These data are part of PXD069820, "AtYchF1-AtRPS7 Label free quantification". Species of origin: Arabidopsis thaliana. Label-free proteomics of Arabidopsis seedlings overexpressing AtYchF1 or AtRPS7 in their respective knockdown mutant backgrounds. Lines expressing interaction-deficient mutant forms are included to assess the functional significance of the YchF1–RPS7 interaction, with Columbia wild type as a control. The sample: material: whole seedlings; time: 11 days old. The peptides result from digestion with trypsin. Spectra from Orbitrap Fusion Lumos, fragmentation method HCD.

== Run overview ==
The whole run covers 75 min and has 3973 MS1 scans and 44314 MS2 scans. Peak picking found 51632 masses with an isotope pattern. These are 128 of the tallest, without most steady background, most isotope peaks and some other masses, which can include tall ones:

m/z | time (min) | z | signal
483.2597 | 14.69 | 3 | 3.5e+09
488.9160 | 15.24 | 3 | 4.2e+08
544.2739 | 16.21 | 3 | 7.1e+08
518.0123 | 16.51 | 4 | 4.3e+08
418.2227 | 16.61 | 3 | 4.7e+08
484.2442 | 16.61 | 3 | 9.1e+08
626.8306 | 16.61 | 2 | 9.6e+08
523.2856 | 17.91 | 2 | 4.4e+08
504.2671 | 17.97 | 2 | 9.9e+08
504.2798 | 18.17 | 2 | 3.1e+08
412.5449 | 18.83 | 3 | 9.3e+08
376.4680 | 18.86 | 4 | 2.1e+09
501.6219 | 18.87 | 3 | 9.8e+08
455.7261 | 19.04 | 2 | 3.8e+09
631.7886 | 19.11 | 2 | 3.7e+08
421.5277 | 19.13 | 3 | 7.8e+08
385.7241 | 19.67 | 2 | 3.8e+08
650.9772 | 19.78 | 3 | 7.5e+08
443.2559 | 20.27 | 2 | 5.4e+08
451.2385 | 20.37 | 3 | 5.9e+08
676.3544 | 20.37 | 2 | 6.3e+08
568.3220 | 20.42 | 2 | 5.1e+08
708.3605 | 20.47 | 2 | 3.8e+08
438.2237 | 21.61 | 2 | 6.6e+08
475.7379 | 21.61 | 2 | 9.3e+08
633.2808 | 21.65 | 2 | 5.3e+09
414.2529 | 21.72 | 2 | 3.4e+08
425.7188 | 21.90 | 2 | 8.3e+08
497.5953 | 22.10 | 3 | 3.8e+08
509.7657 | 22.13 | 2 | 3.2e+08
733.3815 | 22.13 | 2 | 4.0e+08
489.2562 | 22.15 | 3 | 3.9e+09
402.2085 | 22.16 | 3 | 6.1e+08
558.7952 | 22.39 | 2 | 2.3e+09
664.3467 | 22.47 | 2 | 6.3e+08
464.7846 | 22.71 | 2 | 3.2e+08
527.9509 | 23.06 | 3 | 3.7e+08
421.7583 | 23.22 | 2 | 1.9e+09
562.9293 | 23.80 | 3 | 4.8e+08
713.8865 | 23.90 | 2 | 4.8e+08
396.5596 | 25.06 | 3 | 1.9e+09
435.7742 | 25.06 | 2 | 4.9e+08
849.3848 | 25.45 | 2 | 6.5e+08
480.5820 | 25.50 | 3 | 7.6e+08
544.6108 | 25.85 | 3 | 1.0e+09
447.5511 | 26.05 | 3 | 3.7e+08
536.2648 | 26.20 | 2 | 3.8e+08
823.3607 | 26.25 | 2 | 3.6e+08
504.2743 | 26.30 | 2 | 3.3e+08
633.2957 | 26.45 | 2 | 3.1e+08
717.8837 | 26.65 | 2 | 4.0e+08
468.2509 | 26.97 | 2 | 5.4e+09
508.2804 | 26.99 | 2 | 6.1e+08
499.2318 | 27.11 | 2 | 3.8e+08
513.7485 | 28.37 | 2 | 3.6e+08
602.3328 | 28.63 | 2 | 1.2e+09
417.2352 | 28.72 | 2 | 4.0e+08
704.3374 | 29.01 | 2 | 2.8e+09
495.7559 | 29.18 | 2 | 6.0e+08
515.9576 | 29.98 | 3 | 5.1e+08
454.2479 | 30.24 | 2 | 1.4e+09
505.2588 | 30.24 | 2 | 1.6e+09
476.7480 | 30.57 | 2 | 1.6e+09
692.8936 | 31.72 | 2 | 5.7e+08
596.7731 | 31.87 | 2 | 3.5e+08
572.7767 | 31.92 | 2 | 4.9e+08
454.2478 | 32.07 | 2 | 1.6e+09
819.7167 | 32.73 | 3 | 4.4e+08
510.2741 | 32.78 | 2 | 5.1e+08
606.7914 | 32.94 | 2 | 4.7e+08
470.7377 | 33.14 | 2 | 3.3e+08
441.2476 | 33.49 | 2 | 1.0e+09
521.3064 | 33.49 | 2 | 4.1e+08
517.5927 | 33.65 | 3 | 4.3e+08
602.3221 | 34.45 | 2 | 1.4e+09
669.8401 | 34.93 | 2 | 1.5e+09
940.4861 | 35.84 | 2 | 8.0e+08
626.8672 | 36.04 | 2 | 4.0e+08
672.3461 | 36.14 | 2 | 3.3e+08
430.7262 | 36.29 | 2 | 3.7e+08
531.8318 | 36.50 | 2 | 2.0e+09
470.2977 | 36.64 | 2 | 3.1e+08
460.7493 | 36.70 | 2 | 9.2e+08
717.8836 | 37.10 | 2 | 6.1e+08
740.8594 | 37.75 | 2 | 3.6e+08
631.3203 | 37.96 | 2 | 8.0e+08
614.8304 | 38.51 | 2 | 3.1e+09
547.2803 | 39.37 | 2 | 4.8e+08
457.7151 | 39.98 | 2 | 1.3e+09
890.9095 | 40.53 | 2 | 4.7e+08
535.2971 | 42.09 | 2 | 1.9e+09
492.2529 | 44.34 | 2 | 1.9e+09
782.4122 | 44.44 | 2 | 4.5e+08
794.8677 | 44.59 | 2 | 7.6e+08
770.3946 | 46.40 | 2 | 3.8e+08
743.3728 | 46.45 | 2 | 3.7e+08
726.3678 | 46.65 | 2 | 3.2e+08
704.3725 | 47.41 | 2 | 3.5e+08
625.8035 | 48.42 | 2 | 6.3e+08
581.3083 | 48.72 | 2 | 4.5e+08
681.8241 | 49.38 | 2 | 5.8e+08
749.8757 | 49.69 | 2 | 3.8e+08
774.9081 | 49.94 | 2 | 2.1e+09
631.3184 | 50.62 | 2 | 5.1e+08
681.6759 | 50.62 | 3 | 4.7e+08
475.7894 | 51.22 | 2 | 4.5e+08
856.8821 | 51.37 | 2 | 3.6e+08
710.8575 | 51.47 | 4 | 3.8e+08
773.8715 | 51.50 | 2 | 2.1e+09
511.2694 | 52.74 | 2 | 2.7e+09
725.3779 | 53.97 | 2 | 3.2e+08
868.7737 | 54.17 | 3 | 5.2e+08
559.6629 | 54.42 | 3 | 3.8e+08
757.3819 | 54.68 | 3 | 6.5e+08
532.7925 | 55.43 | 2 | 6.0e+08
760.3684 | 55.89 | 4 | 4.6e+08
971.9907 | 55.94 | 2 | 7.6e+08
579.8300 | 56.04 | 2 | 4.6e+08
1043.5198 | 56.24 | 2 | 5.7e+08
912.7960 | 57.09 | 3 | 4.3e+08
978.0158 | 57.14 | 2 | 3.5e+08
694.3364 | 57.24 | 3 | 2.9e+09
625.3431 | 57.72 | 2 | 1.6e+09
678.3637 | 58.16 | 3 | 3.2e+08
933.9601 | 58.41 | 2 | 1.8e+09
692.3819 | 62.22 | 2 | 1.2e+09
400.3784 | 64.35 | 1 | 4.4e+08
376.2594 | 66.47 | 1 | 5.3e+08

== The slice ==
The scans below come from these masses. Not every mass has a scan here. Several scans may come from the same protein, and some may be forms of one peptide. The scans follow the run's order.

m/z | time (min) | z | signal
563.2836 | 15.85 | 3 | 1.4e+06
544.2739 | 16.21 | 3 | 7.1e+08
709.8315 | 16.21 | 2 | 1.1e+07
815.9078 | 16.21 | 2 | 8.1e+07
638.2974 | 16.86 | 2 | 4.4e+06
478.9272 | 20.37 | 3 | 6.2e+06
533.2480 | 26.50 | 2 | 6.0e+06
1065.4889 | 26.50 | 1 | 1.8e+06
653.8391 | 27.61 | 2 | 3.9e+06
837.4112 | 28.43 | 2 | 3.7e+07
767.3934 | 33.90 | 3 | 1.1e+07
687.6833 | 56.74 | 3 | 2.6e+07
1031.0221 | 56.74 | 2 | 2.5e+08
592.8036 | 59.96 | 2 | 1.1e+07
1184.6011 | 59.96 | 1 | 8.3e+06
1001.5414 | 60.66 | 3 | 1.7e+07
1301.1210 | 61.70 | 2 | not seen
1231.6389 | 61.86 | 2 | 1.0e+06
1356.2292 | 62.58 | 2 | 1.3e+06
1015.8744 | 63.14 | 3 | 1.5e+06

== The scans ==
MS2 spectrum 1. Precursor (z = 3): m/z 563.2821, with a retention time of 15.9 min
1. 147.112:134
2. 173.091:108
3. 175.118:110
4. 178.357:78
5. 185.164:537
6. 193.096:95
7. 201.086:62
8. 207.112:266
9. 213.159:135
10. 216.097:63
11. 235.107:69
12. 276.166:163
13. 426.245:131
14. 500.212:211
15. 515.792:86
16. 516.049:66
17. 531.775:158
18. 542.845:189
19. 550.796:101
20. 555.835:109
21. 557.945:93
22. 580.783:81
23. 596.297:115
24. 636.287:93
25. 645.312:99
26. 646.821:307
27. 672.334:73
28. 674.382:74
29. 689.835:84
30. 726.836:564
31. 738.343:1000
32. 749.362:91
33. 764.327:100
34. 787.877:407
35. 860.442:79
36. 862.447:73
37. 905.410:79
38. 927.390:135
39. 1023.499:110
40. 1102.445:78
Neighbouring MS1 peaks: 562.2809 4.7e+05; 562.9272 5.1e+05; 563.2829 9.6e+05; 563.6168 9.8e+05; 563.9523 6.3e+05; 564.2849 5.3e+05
Match: IVGEEHYE(+57.02)TAQQVK (90%)
Fragment annotation:
- y1, 147.112
- int TA, 173.091
- a2, 185.164
- b2, 213.159
- y9^2, 580.783
- y10^2, 645.312
- y6, 674.382
- y12^2, 738.343
- y13^2, 787.877
- y7, 860.442
- y8, 1023.499

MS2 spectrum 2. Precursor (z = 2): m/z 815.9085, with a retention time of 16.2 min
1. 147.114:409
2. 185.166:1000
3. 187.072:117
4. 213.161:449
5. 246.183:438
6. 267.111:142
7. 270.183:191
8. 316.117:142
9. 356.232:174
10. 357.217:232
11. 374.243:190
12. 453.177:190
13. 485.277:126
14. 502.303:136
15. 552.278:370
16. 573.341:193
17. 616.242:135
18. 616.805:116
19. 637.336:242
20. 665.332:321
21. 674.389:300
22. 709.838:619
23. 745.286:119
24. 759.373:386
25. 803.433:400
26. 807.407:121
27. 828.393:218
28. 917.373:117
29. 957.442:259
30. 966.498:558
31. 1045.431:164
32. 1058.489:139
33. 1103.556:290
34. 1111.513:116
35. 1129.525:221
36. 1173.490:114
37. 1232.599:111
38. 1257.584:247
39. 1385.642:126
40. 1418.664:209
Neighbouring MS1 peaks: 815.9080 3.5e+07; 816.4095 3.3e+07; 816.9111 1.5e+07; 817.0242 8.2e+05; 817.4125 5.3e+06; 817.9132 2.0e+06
Relative to scan 1, the neutral mass is about 57.02 Da lighter. The peaks in common include scan 1's b2, y1 and y6. Shifted by that mass, divided by the ion's charge: scan 1's y7 to 803.433, y8 to 966.498, y9^2 to 552.278, y10^2 to 616.805, y12^2 to 709.838.
Match: IVGEEHYETAQQVK (99%)
Fragment annotation:
- y1, 147.114
- a2, 185.166
- int GE, 187.072
- b2, 213.161
- y2, 246.183
- int EH, 267.111
- b3, 270.183
- int GEE, 316.117
- y3-H2O, 356.232
- y3-NH3, 357.217
- y3, 374.243
- int GEEH, 453.177
- y4-NH3, 485.277
- y4, 502.303
- y9^2, 552.278
- y5, 573.341
- y10^2, 616.805
- a6, 637.336
- b6, 665.332
- y6, 674.389
- y12^2, 709.838
- y13^2, 759.373
- y7, 803.433
- prec-NH3^2, 807.407
- b7, 828.393
- b8, 957.442
- y8, 966.498
- b9, 1058.489
- y9, 1103.556
- b10-H2O, 1111.513
- b10, 1129.525
- y10, 1232.599
- b11, 1257.584
- b12, 1385.642
- y12, 1418.664

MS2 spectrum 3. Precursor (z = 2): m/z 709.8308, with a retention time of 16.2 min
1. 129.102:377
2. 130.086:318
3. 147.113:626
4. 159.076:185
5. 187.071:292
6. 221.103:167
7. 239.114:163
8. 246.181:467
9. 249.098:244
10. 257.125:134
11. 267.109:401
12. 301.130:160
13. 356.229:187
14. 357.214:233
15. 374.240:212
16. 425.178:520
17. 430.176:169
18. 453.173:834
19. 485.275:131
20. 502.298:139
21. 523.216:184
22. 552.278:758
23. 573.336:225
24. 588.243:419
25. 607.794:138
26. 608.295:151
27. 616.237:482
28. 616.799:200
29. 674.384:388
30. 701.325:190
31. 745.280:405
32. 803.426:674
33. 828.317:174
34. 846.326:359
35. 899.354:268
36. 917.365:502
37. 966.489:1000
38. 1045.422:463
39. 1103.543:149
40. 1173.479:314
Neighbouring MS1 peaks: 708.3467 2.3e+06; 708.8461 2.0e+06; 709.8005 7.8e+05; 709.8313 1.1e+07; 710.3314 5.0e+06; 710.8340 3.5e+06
Against scan 2, this peptide measures about 212.16 Da lighter. The two peak together, so the shorter may have broken off the longer in the ion source. Shared peaks include that scan's y4, y5, y6, y7, y8, y9, y9^2 and y10^2. Moved by the same mass: scan 2's b6 to 453.173 (b4 here), b7 to 616.237 (b5 here), b8 to 745.280 (b6 here), b9 to 846.326 (b7 here), b10 to 917.365 (b8 here).
Match: GEEHYETAQQVK (99%)
Fragment annotation:
- y1-H2O, 129.102
- y1-NH3, 130.086
- y1, 147.113
- a2, 159.076
- b2, 187.071
- int EH-CO, 239.114
- y2, 246.181
- int EH-H2O, 249.098
- int QQ, 257.125
- int EH, 267.109
- int HY, 301.130
- y3-H2O, 356.229
- y3-NH3, 357.214
- y3, 374.240
- a4, 425.178
- b4, 453.173
- y4-NH3, 485.275
- y4, 502.298
- b9^2, 523.216
- y9^2, 552.278
- y5, 573.336
- a5, 588.243
- y10-H2O^2, 607.794
- y10-H2O^2 13C, 608.295
- b5, 616.237
- y10^2, 616.799
- y6, 674.384
- prec-NH3^2, 701.325
- b6, 745.280
- y7, 803.426
- b7-H2O, 828.317
- b7, 846.326
- b8-H2O, 899.354
- b8, 917.365
- y8, 966.489
- b9, 1045.422
- y9, 1103.543
- b10, 1173.479

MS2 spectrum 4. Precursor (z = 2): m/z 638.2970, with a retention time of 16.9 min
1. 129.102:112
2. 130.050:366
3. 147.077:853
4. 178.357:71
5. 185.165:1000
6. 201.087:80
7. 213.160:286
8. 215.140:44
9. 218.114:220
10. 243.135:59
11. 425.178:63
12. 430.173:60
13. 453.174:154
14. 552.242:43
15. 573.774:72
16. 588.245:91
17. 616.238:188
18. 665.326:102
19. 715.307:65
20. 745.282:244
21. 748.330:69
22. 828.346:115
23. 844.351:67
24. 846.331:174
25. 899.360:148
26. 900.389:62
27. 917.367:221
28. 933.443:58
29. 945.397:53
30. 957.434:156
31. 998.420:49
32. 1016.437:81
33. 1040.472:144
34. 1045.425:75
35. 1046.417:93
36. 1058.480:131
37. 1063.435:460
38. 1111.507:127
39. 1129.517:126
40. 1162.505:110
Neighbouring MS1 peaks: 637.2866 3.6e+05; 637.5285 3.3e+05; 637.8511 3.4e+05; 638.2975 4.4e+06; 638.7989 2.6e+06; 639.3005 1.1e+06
Compared with scan 2, this peptide measures about 355.22 Da lighter. Shared peaks include scan 2's b2, b6, b8, b9 and b10. Moved by the same mass: scan 2's y4 to 147.077 (y1 here), y5 to 218.114 (y2 here), y9 to 748.330 (y6 here), y12 to 1063.435 (y9 here).
Match: IVGEEHYETAQ (99%)
Fragment annotation:
- y1-NH3, 130.050
- y1, 147.077
- a2, 185.165
- y2-NH3, 201.087
- b2, 213.160
- y2, 218.114
- int EHY, 430.173
- int GEEH, 453.174
- b6, 665.326
- y6, 748.330
- b8, 957.434
- b9-H2O, 1040.472
- y9-H2O, 1045.425
- y9-NH3, 1046.417
- b9, 1058.480
- y9, 1063.435
- b10-H2O, 1111.507
- b10, 1129.517
- y10, 1162.505

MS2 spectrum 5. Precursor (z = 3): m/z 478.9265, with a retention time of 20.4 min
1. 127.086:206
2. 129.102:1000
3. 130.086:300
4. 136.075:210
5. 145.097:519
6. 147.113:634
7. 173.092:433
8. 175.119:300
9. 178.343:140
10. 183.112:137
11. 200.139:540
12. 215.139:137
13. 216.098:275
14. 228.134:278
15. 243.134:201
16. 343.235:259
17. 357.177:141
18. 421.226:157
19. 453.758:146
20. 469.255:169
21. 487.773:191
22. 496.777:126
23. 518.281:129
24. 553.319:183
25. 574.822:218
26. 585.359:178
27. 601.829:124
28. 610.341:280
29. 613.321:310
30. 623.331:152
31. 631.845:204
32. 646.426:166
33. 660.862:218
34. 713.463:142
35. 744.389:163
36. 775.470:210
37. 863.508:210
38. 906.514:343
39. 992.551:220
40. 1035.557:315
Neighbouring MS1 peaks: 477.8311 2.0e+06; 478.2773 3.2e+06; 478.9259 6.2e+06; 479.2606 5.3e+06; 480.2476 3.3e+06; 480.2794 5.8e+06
Match: ATNLEMESKLK(+43.01)K (50%); alternatively ATNLEMESK(+43.01)LKK (40%)
Positional isomers that this scan does not fully resolve.
Fragment annotation (top candidate):
- y1-H2O, 129.102
- y1-NH3, 130.086
- a2, 145.097
- y1, 147.113
- b2, 173.092
- int NLE, 357.177
- y7^2, 453.758
- y8^2, 518.281
- y9^2, 574.822
- y10-NH3^2, 623.331
- y10^2, 631.845
- y5, 646.426
- y6, 775.470
- y7, 906.514
- y8, 1035.557

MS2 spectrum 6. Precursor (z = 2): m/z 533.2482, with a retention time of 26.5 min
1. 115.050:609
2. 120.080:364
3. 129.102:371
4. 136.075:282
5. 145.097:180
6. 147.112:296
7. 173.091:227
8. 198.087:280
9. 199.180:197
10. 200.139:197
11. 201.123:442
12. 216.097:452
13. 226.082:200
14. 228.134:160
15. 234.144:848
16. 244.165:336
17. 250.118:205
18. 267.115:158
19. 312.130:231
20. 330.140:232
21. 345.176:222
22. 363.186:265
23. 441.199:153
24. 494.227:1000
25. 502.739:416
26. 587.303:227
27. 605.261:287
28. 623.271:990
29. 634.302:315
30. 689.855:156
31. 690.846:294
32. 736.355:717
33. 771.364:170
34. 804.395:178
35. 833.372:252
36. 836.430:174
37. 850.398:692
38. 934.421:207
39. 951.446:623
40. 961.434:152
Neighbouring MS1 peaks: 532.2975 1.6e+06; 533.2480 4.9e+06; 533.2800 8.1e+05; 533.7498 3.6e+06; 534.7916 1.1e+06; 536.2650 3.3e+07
Match: (+43.01)-ATNLEMESK (85%)
Fragment annotation:
- b1, 115.050
- y1-H2O, 129.102
- y1, 147.112
- b2-H2O, 198.087
- int NL-CO, 200.139
- b2, 216.097
- int NL, 228.134
- y2, 234.144
- b3-H2O, 312.130
- b3, 330.140
- y3-H2O, 345.176
- y3, 363.186
- y4, 494.227
- y5-H2O, 605.261
- y5, 623.271
- y6, 736.355
- y7-NH3, 833.372
- y7, 850.398
- y8-NH3, 934.421
- y8, 951.446

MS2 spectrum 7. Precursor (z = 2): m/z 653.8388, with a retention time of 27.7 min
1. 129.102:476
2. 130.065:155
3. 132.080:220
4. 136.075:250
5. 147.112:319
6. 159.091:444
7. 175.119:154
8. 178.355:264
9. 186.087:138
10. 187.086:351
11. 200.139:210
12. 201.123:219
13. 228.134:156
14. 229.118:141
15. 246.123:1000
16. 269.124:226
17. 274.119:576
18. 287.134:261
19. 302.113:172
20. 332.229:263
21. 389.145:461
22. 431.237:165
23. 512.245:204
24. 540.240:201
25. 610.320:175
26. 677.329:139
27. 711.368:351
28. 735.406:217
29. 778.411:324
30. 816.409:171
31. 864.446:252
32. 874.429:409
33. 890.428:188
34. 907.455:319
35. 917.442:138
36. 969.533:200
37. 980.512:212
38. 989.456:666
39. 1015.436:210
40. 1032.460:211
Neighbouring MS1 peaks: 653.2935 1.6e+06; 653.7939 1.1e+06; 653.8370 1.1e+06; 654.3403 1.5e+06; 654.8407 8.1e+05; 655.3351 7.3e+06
Match: ATNLEMESK(+43.01)LK (40%)
Fragment annotation:
- y1-H2O, 129.102
- y1, 147.112
- b3-H2O, 269.124
- b3, 287.134
- b5-NH3, 512.245
- y6, 778.411
- y7-NH3, 890.428
- y7, 907.455

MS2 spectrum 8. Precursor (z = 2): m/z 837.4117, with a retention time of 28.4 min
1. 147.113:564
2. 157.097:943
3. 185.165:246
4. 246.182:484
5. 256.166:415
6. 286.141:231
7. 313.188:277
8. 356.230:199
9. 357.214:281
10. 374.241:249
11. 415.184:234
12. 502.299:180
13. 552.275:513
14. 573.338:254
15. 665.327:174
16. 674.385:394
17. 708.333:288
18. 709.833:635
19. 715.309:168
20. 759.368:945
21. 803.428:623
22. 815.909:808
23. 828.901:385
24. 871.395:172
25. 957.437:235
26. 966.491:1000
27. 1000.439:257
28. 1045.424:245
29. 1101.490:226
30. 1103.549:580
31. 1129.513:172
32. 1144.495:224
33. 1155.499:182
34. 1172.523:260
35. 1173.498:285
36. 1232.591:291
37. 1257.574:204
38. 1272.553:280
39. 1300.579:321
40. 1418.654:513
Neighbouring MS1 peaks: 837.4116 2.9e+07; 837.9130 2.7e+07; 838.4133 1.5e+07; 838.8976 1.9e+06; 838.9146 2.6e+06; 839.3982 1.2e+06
Against scan 2, the neutral mass is about 43.01 Da heavier. Recurring here: that scan's y7, y8, y9, y9^2, y10, y12, y12^2 and y13^2. Moved by the same mass: scan 2's b2 to 256.166, b3 to 313.188, b6 to 708.333, b7 to 871.395, b8 to 1000.439.
Match: (+43.01)-IVGEEHYETAQQVK (80%)
Fragment annotation:
- y1, 147.113
- b1, 157.097
- y2, 246.182
- b2, 256.166
- int VGE, 286.141
- b3, 313.188
- y3-H2O, 356.230
- y3-NH3, 357.214
- y3, 374.241
- int VGEE, 415.184
- y4, 502.299
- y9^2, 552.275
- y5, 573.338
- y6, 674.385
- b6, 708.333
- y12^2, 709.833
- y13^2, 759.368
- y7, 803.428
- prec-NH3^2, 828.901
- b7, 871.395
- y8, 966.491
- b8, 1000.439
- b9, 1101.490
- y9, 1103.549
- b10, 1172.523
- y10, 1232.591
- b11, 1300.579
- y12, 1418.654

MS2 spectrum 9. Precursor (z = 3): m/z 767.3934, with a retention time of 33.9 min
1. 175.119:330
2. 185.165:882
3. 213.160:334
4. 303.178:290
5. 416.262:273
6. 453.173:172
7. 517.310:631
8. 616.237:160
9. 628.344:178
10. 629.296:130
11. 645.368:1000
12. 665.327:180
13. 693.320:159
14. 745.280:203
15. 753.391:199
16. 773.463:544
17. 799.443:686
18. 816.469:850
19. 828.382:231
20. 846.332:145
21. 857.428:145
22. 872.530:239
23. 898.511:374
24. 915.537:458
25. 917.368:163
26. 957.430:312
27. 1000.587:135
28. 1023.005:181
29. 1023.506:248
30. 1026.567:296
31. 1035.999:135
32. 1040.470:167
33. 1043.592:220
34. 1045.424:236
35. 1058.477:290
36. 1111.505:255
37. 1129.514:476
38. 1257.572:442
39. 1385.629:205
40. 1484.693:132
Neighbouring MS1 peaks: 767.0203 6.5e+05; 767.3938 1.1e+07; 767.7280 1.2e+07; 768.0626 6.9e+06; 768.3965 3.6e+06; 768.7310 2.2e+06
Compared with scan 2, the neutral mass is about 669.36 Da heavier. The peaks in common include scan 2's b2, b6, b7, b8, b9, b10, b11 and b12. Moved by the same mass: that scan's y1 to 816.469 (y6 here), y2 to 915.537 (y7 here), y3 to 1043.592 (y8 here).
Match: IVGEEHYETAQQVK(+43.01)QTLQR (90%)
Fragment annotation:
- y1, 175.119
- a2, 185.165
- b2, 213.160
- y2, 303.178
- y3, 416.262
- int GEEH, 453.173
- y4, 517.310
- y5-NH3, 628.344
- b11^2, 629.296
- y5, 645.368
- b6, 665.327
- b12^2, 693.320
- y6-NH3, 799.443
- y6, 816.469
- b7, 828.382
- y7-NH3, 898.511
- y7, 915.537
- b8, 957.430
- y8-NH3, 1026.567
- y17-NH3^2, 1035.999
- b9-H2O, 1040.470
- y8, 1043.592
- b9, 1058.477
- b10-H2O, 1111.505
- b10, 1129.514
- b11, 1257.572
- b12, 1385.629
- b13, 1484.693

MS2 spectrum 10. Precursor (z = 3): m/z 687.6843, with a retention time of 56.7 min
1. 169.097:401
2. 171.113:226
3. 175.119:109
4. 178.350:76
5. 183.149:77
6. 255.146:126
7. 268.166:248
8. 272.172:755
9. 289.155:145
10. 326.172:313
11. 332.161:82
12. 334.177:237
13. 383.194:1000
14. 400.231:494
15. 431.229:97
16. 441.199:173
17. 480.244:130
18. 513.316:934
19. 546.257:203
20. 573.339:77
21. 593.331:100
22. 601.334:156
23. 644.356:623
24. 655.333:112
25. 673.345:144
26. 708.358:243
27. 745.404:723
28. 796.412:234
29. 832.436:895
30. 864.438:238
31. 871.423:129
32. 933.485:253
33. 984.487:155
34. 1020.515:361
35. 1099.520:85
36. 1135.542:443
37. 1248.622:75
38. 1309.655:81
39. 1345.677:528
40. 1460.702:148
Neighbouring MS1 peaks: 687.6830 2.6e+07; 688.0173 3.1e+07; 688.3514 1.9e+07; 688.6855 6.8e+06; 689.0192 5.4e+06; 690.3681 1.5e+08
Match: GIYPAVDPLDSTSTMLQPR (99%)
Fragment annotation:
- int PA, 169.097
- b2, 171.113
- y1, 175.119
- y2-NH3, 255.146
- int PAV, 268.166
- y2, 272.172
- int DPL, 326.172
- int YPA, 332.161
- b3, 334.177
- int PAVD, 383.194
- y3, 400.231
- b4, 431.229
- int DPLD, 441.199
- int PAVDP, 480.244
- y4, 513.316
- a6, 573.339
- int PAVDPL, 593.331
- b6, 601.334
- y5, 644.356
- y12^2, 673.345
- y6, 745.404
- y7, 832.436
- y16^2, 864.438
- y8, 933.485
- y9, 1020.515
- y10, 1135.542
- y11, 1248.622
- y12, 1345.677
- y13, 1460.702

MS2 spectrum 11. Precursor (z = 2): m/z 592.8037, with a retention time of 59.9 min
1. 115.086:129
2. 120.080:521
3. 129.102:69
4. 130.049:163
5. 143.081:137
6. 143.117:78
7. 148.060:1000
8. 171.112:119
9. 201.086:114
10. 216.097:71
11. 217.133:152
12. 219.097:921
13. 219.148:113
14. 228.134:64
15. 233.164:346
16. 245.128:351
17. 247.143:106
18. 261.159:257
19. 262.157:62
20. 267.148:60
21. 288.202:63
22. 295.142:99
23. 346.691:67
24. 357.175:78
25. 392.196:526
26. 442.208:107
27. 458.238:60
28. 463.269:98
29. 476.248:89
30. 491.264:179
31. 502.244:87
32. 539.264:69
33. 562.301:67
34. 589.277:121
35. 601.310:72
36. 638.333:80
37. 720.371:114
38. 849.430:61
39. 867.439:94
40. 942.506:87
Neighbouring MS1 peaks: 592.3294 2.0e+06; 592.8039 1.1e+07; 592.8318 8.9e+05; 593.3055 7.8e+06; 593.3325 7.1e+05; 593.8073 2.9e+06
Match: FLSQPFFVAE (99%)
Fragment annotation:
- Imm-F, 120.080
- y1-H2O, 130.049
- int VA-CO, 143.117
- y1, 148.060
- int VA, 171.112
- y2-H2O, 201.086
- int SQ, 216.097
- int PF-CO, 217.133
- y2, 219.097
- int FV-CO, 219.148
- a2, 233.164
- int PF, 245.128
- int FV, 247.143
- b2, 261.159
- int FF-CO, 267.148
- int FF, 295.142
- int PFF, 392.196
- b4-H2O, 458.238
- b4, 476.248
- int PFFV, 491.264
- int PFFVA, 562.301
- b6, 720.371
- b7-H2O, 849.430
- b7, 867.439

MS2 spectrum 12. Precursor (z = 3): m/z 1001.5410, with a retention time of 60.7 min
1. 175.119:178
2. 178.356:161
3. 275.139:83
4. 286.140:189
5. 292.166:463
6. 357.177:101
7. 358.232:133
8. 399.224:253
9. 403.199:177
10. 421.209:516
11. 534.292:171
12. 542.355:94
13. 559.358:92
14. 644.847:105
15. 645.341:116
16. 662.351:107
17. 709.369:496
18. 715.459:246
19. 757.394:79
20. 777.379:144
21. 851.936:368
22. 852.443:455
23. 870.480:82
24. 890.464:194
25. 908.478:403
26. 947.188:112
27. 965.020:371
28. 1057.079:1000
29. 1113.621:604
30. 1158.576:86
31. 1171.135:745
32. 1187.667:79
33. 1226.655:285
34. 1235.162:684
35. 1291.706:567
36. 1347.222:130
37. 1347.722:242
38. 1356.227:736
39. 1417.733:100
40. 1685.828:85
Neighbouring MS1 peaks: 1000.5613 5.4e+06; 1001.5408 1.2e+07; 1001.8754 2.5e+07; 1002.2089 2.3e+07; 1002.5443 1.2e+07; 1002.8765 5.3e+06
Match: YKELQDIIAILGLDELSEEDRLTVAR (99%)
Fragment annotation:
- y1, 175.119
- b2-NH3, 275.139
- int GLD, 286.140
- b2, 292.166
- int LQD, 357.177
- y6^2, 358.232
- int LGLD, 399.224
- b3-H2O, 403.199
- b3, 421.209
- b4, 534.292
- y5, 559.358
- y11^2, 644.847
- b5, 662.351
- y12^2, 709.369
- y6, 715.459
- b6, 777.379
- y15^2, 851.936
- y15^2 13C, 852.443
- b7, 890.464
- y16^2, 908.478
- y25^3, 947.188
- y17^2, 965.020
- y19^2, 1057.079
- y20^2, 1113.621
- y10-NH3, 1158.576
- y21^2, 1171.135
- b10, 1187.667
- y22-NH3^2, 1226.655
- y22^2, 1235.162
- y23^2, 1291.706
- y24-H2O^2, 1347.222
- y24-NH3^2, 1347.722
- y24^2, 1356.227
- y12, 1417.733
- y15-NH3, 1685.828

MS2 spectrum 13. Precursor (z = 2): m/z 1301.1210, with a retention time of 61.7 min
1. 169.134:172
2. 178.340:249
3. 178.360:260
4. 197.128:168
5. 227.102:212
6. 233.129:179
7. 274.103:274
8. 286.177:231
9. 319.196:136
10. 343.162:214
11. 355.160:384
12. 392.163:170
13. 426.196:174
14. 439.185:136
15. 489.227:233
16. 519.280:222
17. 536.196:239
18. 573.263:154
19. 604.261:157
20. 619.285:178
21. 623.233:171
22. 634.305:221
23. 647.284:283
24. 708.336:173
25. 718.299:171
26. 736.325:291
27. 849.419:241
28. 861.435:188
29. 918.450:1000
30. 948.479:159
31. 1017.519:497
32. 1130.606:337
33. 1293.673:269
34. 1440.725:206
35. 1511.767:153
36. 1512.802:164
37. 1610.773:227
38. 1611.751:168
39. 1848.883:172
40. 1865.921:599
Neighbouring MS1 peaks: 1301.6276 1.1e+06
Match: SGEFDSLPEQAFYLVGNIDEATAK (99%)
Fragment annotation:
- int PE, 227.102
- b3, 274.103
- y3, 319.196
- int NID, 343.162
- int PEQ, 355.160
- int PEQA, 426.196
- y5, 519.280
- b5, 536.196
- int PEQAF, 573.263
- b6, 623.233
- y6, 634.305
- b7-H2O, 718.299
- b7, 736.325
- y8, 861.435
- y9, 918.450
- y10, 1017.519
- y11, 1130.606
- y12, 1293.673
- y13, 1440.725
- y14, 1511.767
- y17-NH3, 1848.883
- y17, 1865.921

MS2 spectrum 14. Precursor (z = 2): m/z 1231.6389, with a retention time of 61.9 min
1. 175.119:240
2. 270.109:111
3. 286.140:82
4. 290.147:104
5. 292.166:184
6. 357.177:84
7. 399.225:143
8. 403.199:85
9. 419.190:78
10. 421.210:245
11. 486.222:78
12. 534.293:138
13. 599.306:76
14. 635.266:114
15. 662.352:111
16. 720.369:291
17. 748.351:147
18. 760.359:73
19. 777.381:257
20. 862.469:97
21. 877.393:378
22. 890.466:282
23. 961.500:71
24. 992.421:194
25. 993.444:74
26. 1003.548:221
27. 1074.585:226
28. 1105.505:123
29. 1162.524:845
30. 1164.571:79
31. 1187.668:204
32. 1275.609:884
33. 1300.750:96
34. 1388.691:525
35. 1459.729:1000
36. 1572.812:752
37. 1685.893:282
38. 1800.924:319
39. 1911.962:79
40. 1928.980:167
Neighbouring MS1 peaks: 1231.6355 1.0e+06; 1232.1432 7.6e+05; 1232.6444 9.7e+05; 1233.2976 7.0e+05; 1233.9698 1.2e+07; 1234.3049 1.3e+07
Against scan 12, the neutral mass is about 540.34 Da lighter. Shared peaks include that scan's b2, b3, b4, b5, b6, b7, b10 and y1. Moved by the same mass: that scan's y12 to 877.393 (y7 here).
Match: YKELQDIIAILGLDELSEEDR (99%)
Fragment annotation:
- y1, 175.119
- int GLD, 286.140
- y2, 290.147
- b2, 292.166
- int LQD, 357.177
- int LGLD, 399.225
- b3-H2O, 403.199
- y3, 419.190
- b3, 421.210
- int ELQD, 486.222
- b4, 534.293
- y5, 635.266
- b5, 662.352
- y6, 748.351
- b6-NH3, 760.359
- b6, 777.381
- a7, 862.469
- y7, 877.393
- b7, 890.466
- y8, 992.421
- b8, 1003.548
- b9, 1074.585
- y9, 1105.505
- y10, 1162.524
- b10, 1187.668
- y11, 1275.609
- b11, 1300.750
- y12, 1388.691
- y13, 1459.729
- y14, 1572.812
- y15, 1685.893
- y16, 1800.924
- y17-NH3, 1911.962
- y17, 1928.980

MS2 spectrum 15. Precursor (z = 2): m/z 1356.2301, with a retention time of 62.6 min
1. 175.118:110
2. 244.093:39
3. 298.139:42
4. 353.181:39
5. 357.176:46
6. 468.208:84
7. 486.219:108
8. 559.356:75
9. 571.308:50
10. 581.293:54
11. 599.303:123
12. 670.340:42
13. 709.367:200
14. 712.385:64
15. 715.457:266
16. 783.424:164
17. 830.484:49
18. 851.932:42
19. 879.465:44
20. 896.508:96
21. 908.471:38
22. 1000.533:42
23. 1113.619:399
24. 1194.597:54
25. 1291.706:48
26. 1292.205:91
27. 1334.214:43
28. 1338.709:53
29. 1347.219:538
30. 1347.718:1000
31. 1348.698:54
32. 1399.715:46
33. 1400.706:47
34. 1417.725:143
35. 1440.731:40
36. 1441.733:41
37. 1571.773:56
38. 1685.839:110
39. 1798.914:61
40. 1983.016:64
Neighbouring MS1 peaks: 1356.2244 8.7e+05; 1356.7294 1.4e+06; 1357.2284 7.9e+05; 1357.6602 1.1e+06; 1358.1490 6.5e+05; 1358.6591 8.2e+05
Compared with scan 12, the neutral mass is about 291.16 Da lighter. Shared peaks include that scan's y5, y6, y12, y12^2, y15^2, y16^2, y20^2 and y23^2. Moved by the same mass: scan 12's b6 to 486.219 (b4 here), b7 to 599.303 (b5 here), b10 to 896.508 (b8 here).
Match: ELQDIIAILGLDELSEEDRLTVAR (99%)
Fragment annotation:
- y1, 175.118
- int QD, 244.093
- b3-H2O, 353.181
- int LQD, 357.176
- b4-H2O, 468.208
- b4, 486.219
- y5, 559.356
- a5, 571.308
- b5-H2O, 581.293
- b5, 599.303
- y12^2, 709.367
- b6, 712.385
- y6, 715.457
- b7, 783.424
- y7, 830.484
- y15^2, 851.932
- b8, 896.508
- y16^2, 908.471
- y18^2, 1000.533
- y20^2, 1113.619
- y23^2, 1291.706
- y23^2 13C, 1292.205
- prec-H2O^2, 1347.219
- prec-NH3^2, 1347.718
- y12-H2O, 1399.715
- y12-NH3, 1400.706
- y12, 1417.725
- y15-NH3, 1685.839
- y16-NH3, 1798.914

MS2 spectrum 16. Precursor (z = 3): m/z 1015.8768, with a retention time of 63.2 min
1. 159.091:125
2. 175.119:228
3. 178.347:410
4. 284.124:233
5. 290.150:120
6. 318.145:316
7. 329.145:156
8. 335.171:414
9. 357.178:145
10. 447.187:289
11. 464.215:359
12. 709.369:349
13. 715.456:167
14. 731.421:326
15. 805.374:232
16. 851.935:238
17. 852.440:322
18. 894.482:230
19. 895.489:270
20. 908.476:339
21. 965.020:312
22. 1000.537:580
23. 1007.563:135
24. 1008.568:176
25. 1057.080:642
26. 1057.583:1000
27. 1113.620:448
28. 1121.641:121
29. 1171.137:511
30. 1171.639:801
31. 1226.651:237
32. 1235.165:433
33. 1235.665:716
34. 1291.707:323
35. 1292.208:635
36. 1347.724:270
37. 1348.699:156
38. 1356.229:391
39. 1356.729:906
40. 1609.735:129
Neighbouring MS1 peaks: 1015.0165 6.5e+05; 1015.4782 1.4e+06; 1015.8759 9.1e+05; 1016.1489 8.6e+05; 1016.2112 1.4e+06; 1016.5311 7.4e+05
Relative to scan 12, the neutral mass is about 43.01 Da heavier. Shared peaks include that scan's y16^2, y17^2, y19^2, y20^2, y21^2, y22^2, y23^2 and y24^2. Shifted by that mass: scan 12's b2 to 335.171, b3 to 464.215.
Match: YK(+43.01)ELQDIIAILGLDELSEEDRLTVAR (80%); alternatively (+43.01)-YKELQDIIAILGLDELSEEDRLTVAR (10%)
Positional isomers that this scan does not fully resolve.
Fragment annotation (top candidate):
- y1, 175.119
- b2-NH3, 318.145
- b2, 335.171
- int LQD, 357.178
- b3-NH3, 447.187
- b3, 464.215
- y12^2, 709.369
- y6, 715.456
- y15^2, 851.935
- y15^2 13C, 852.440
- y16^2, 908.476
- y17^2, 965.020
- y18^2, 1000.537
- y19^2, 1057.080
- y19^2 13C, 1057.583
- y20^2, 1113.620
- y21^2, 1171.137
- y21^2 13C, 1171.639
- y22-NH3^2, 1226.651
- y22^2, 1235.165
- y22^2 13C, 1235.665
- y23^2, 1291.707
- y23^2 13C, 1292.208
- y24-NH3^2, 1347.724
- y24^2, 1356.229
- y24^2 13C, 1356.729

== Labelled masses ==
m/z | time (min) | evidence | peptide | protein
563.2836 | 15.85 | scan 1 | IVGEEHYE(+57.02)TAQQVK | atpB
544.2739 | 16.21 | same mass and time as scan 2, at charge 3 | IVGEEHYETAQQVK | atpB
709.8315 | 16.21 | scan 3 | GEEHYETAQQVK | atpB
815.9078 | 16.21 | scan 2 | IVGEEHYETAQQVK | atpB
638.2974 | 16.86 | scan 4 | IVGEEHYETAQ | atpB
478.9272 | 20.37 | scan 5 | ATNLEMESKLK(+43.01)K (site uncertain) | atpB
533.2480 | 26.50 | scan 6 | (+43.01)-ATNLEMESK | atpB
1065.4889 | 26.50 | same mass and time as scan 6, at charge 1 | (+43.01)-ATNLEMESK | atpB
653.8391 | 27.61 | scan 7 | ATNLEMESK(+43.01)LK (only a guess) | atpB, if the peptide is right
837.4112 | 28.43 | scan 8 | (+43.01)-IVGEEHYETAQQVK (uncertain) | atpB, if the peptide is right
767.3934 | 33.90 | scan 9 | IVGEEHYETAQQVK(+43.01)QTLQR | atpB
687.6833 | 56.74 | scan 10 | GIYPAVDPLDSTSTMLQPR | atpB
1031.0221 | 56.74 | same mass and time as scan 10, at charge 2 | GIYPAVDPLDSTSTMLQPR | atpB
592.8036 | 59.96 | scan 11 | FLSQPFFVAE | atpB
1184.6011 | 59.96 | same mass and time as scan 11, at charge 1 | FLSQPFFVAE | atpB
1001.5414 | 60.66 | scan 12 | YKELQDIIAILGLDELSEEDRLTVAR | atpB
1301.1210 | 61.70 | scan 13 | SGEFDSLPEQAFYLVGNIDEATAK | atpB
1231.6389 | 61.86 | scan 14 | YKELQDIIAILGLDELSEEDR | atpB
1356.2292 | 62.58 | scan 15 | ELQDIIAILGLDELSEEDRLTVAR | atpB
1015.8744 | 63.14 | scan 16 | YK(+43.01)ELQDIIAILGLDELSEEDRLTVAR (site uncertain) | atpB

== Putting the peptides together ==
- Scans 1, 2, 3, 4, 5, 6, 9, 10, 11, 12, 13, 14, 15 and 16: 12 peptides of ATP synthase subunit beta, chloroplastic (atpB, P19366). These scans cover residues 360-423, 430-439 and 463-498 of its 498 residues. Scans 7 and 8 may belong here too.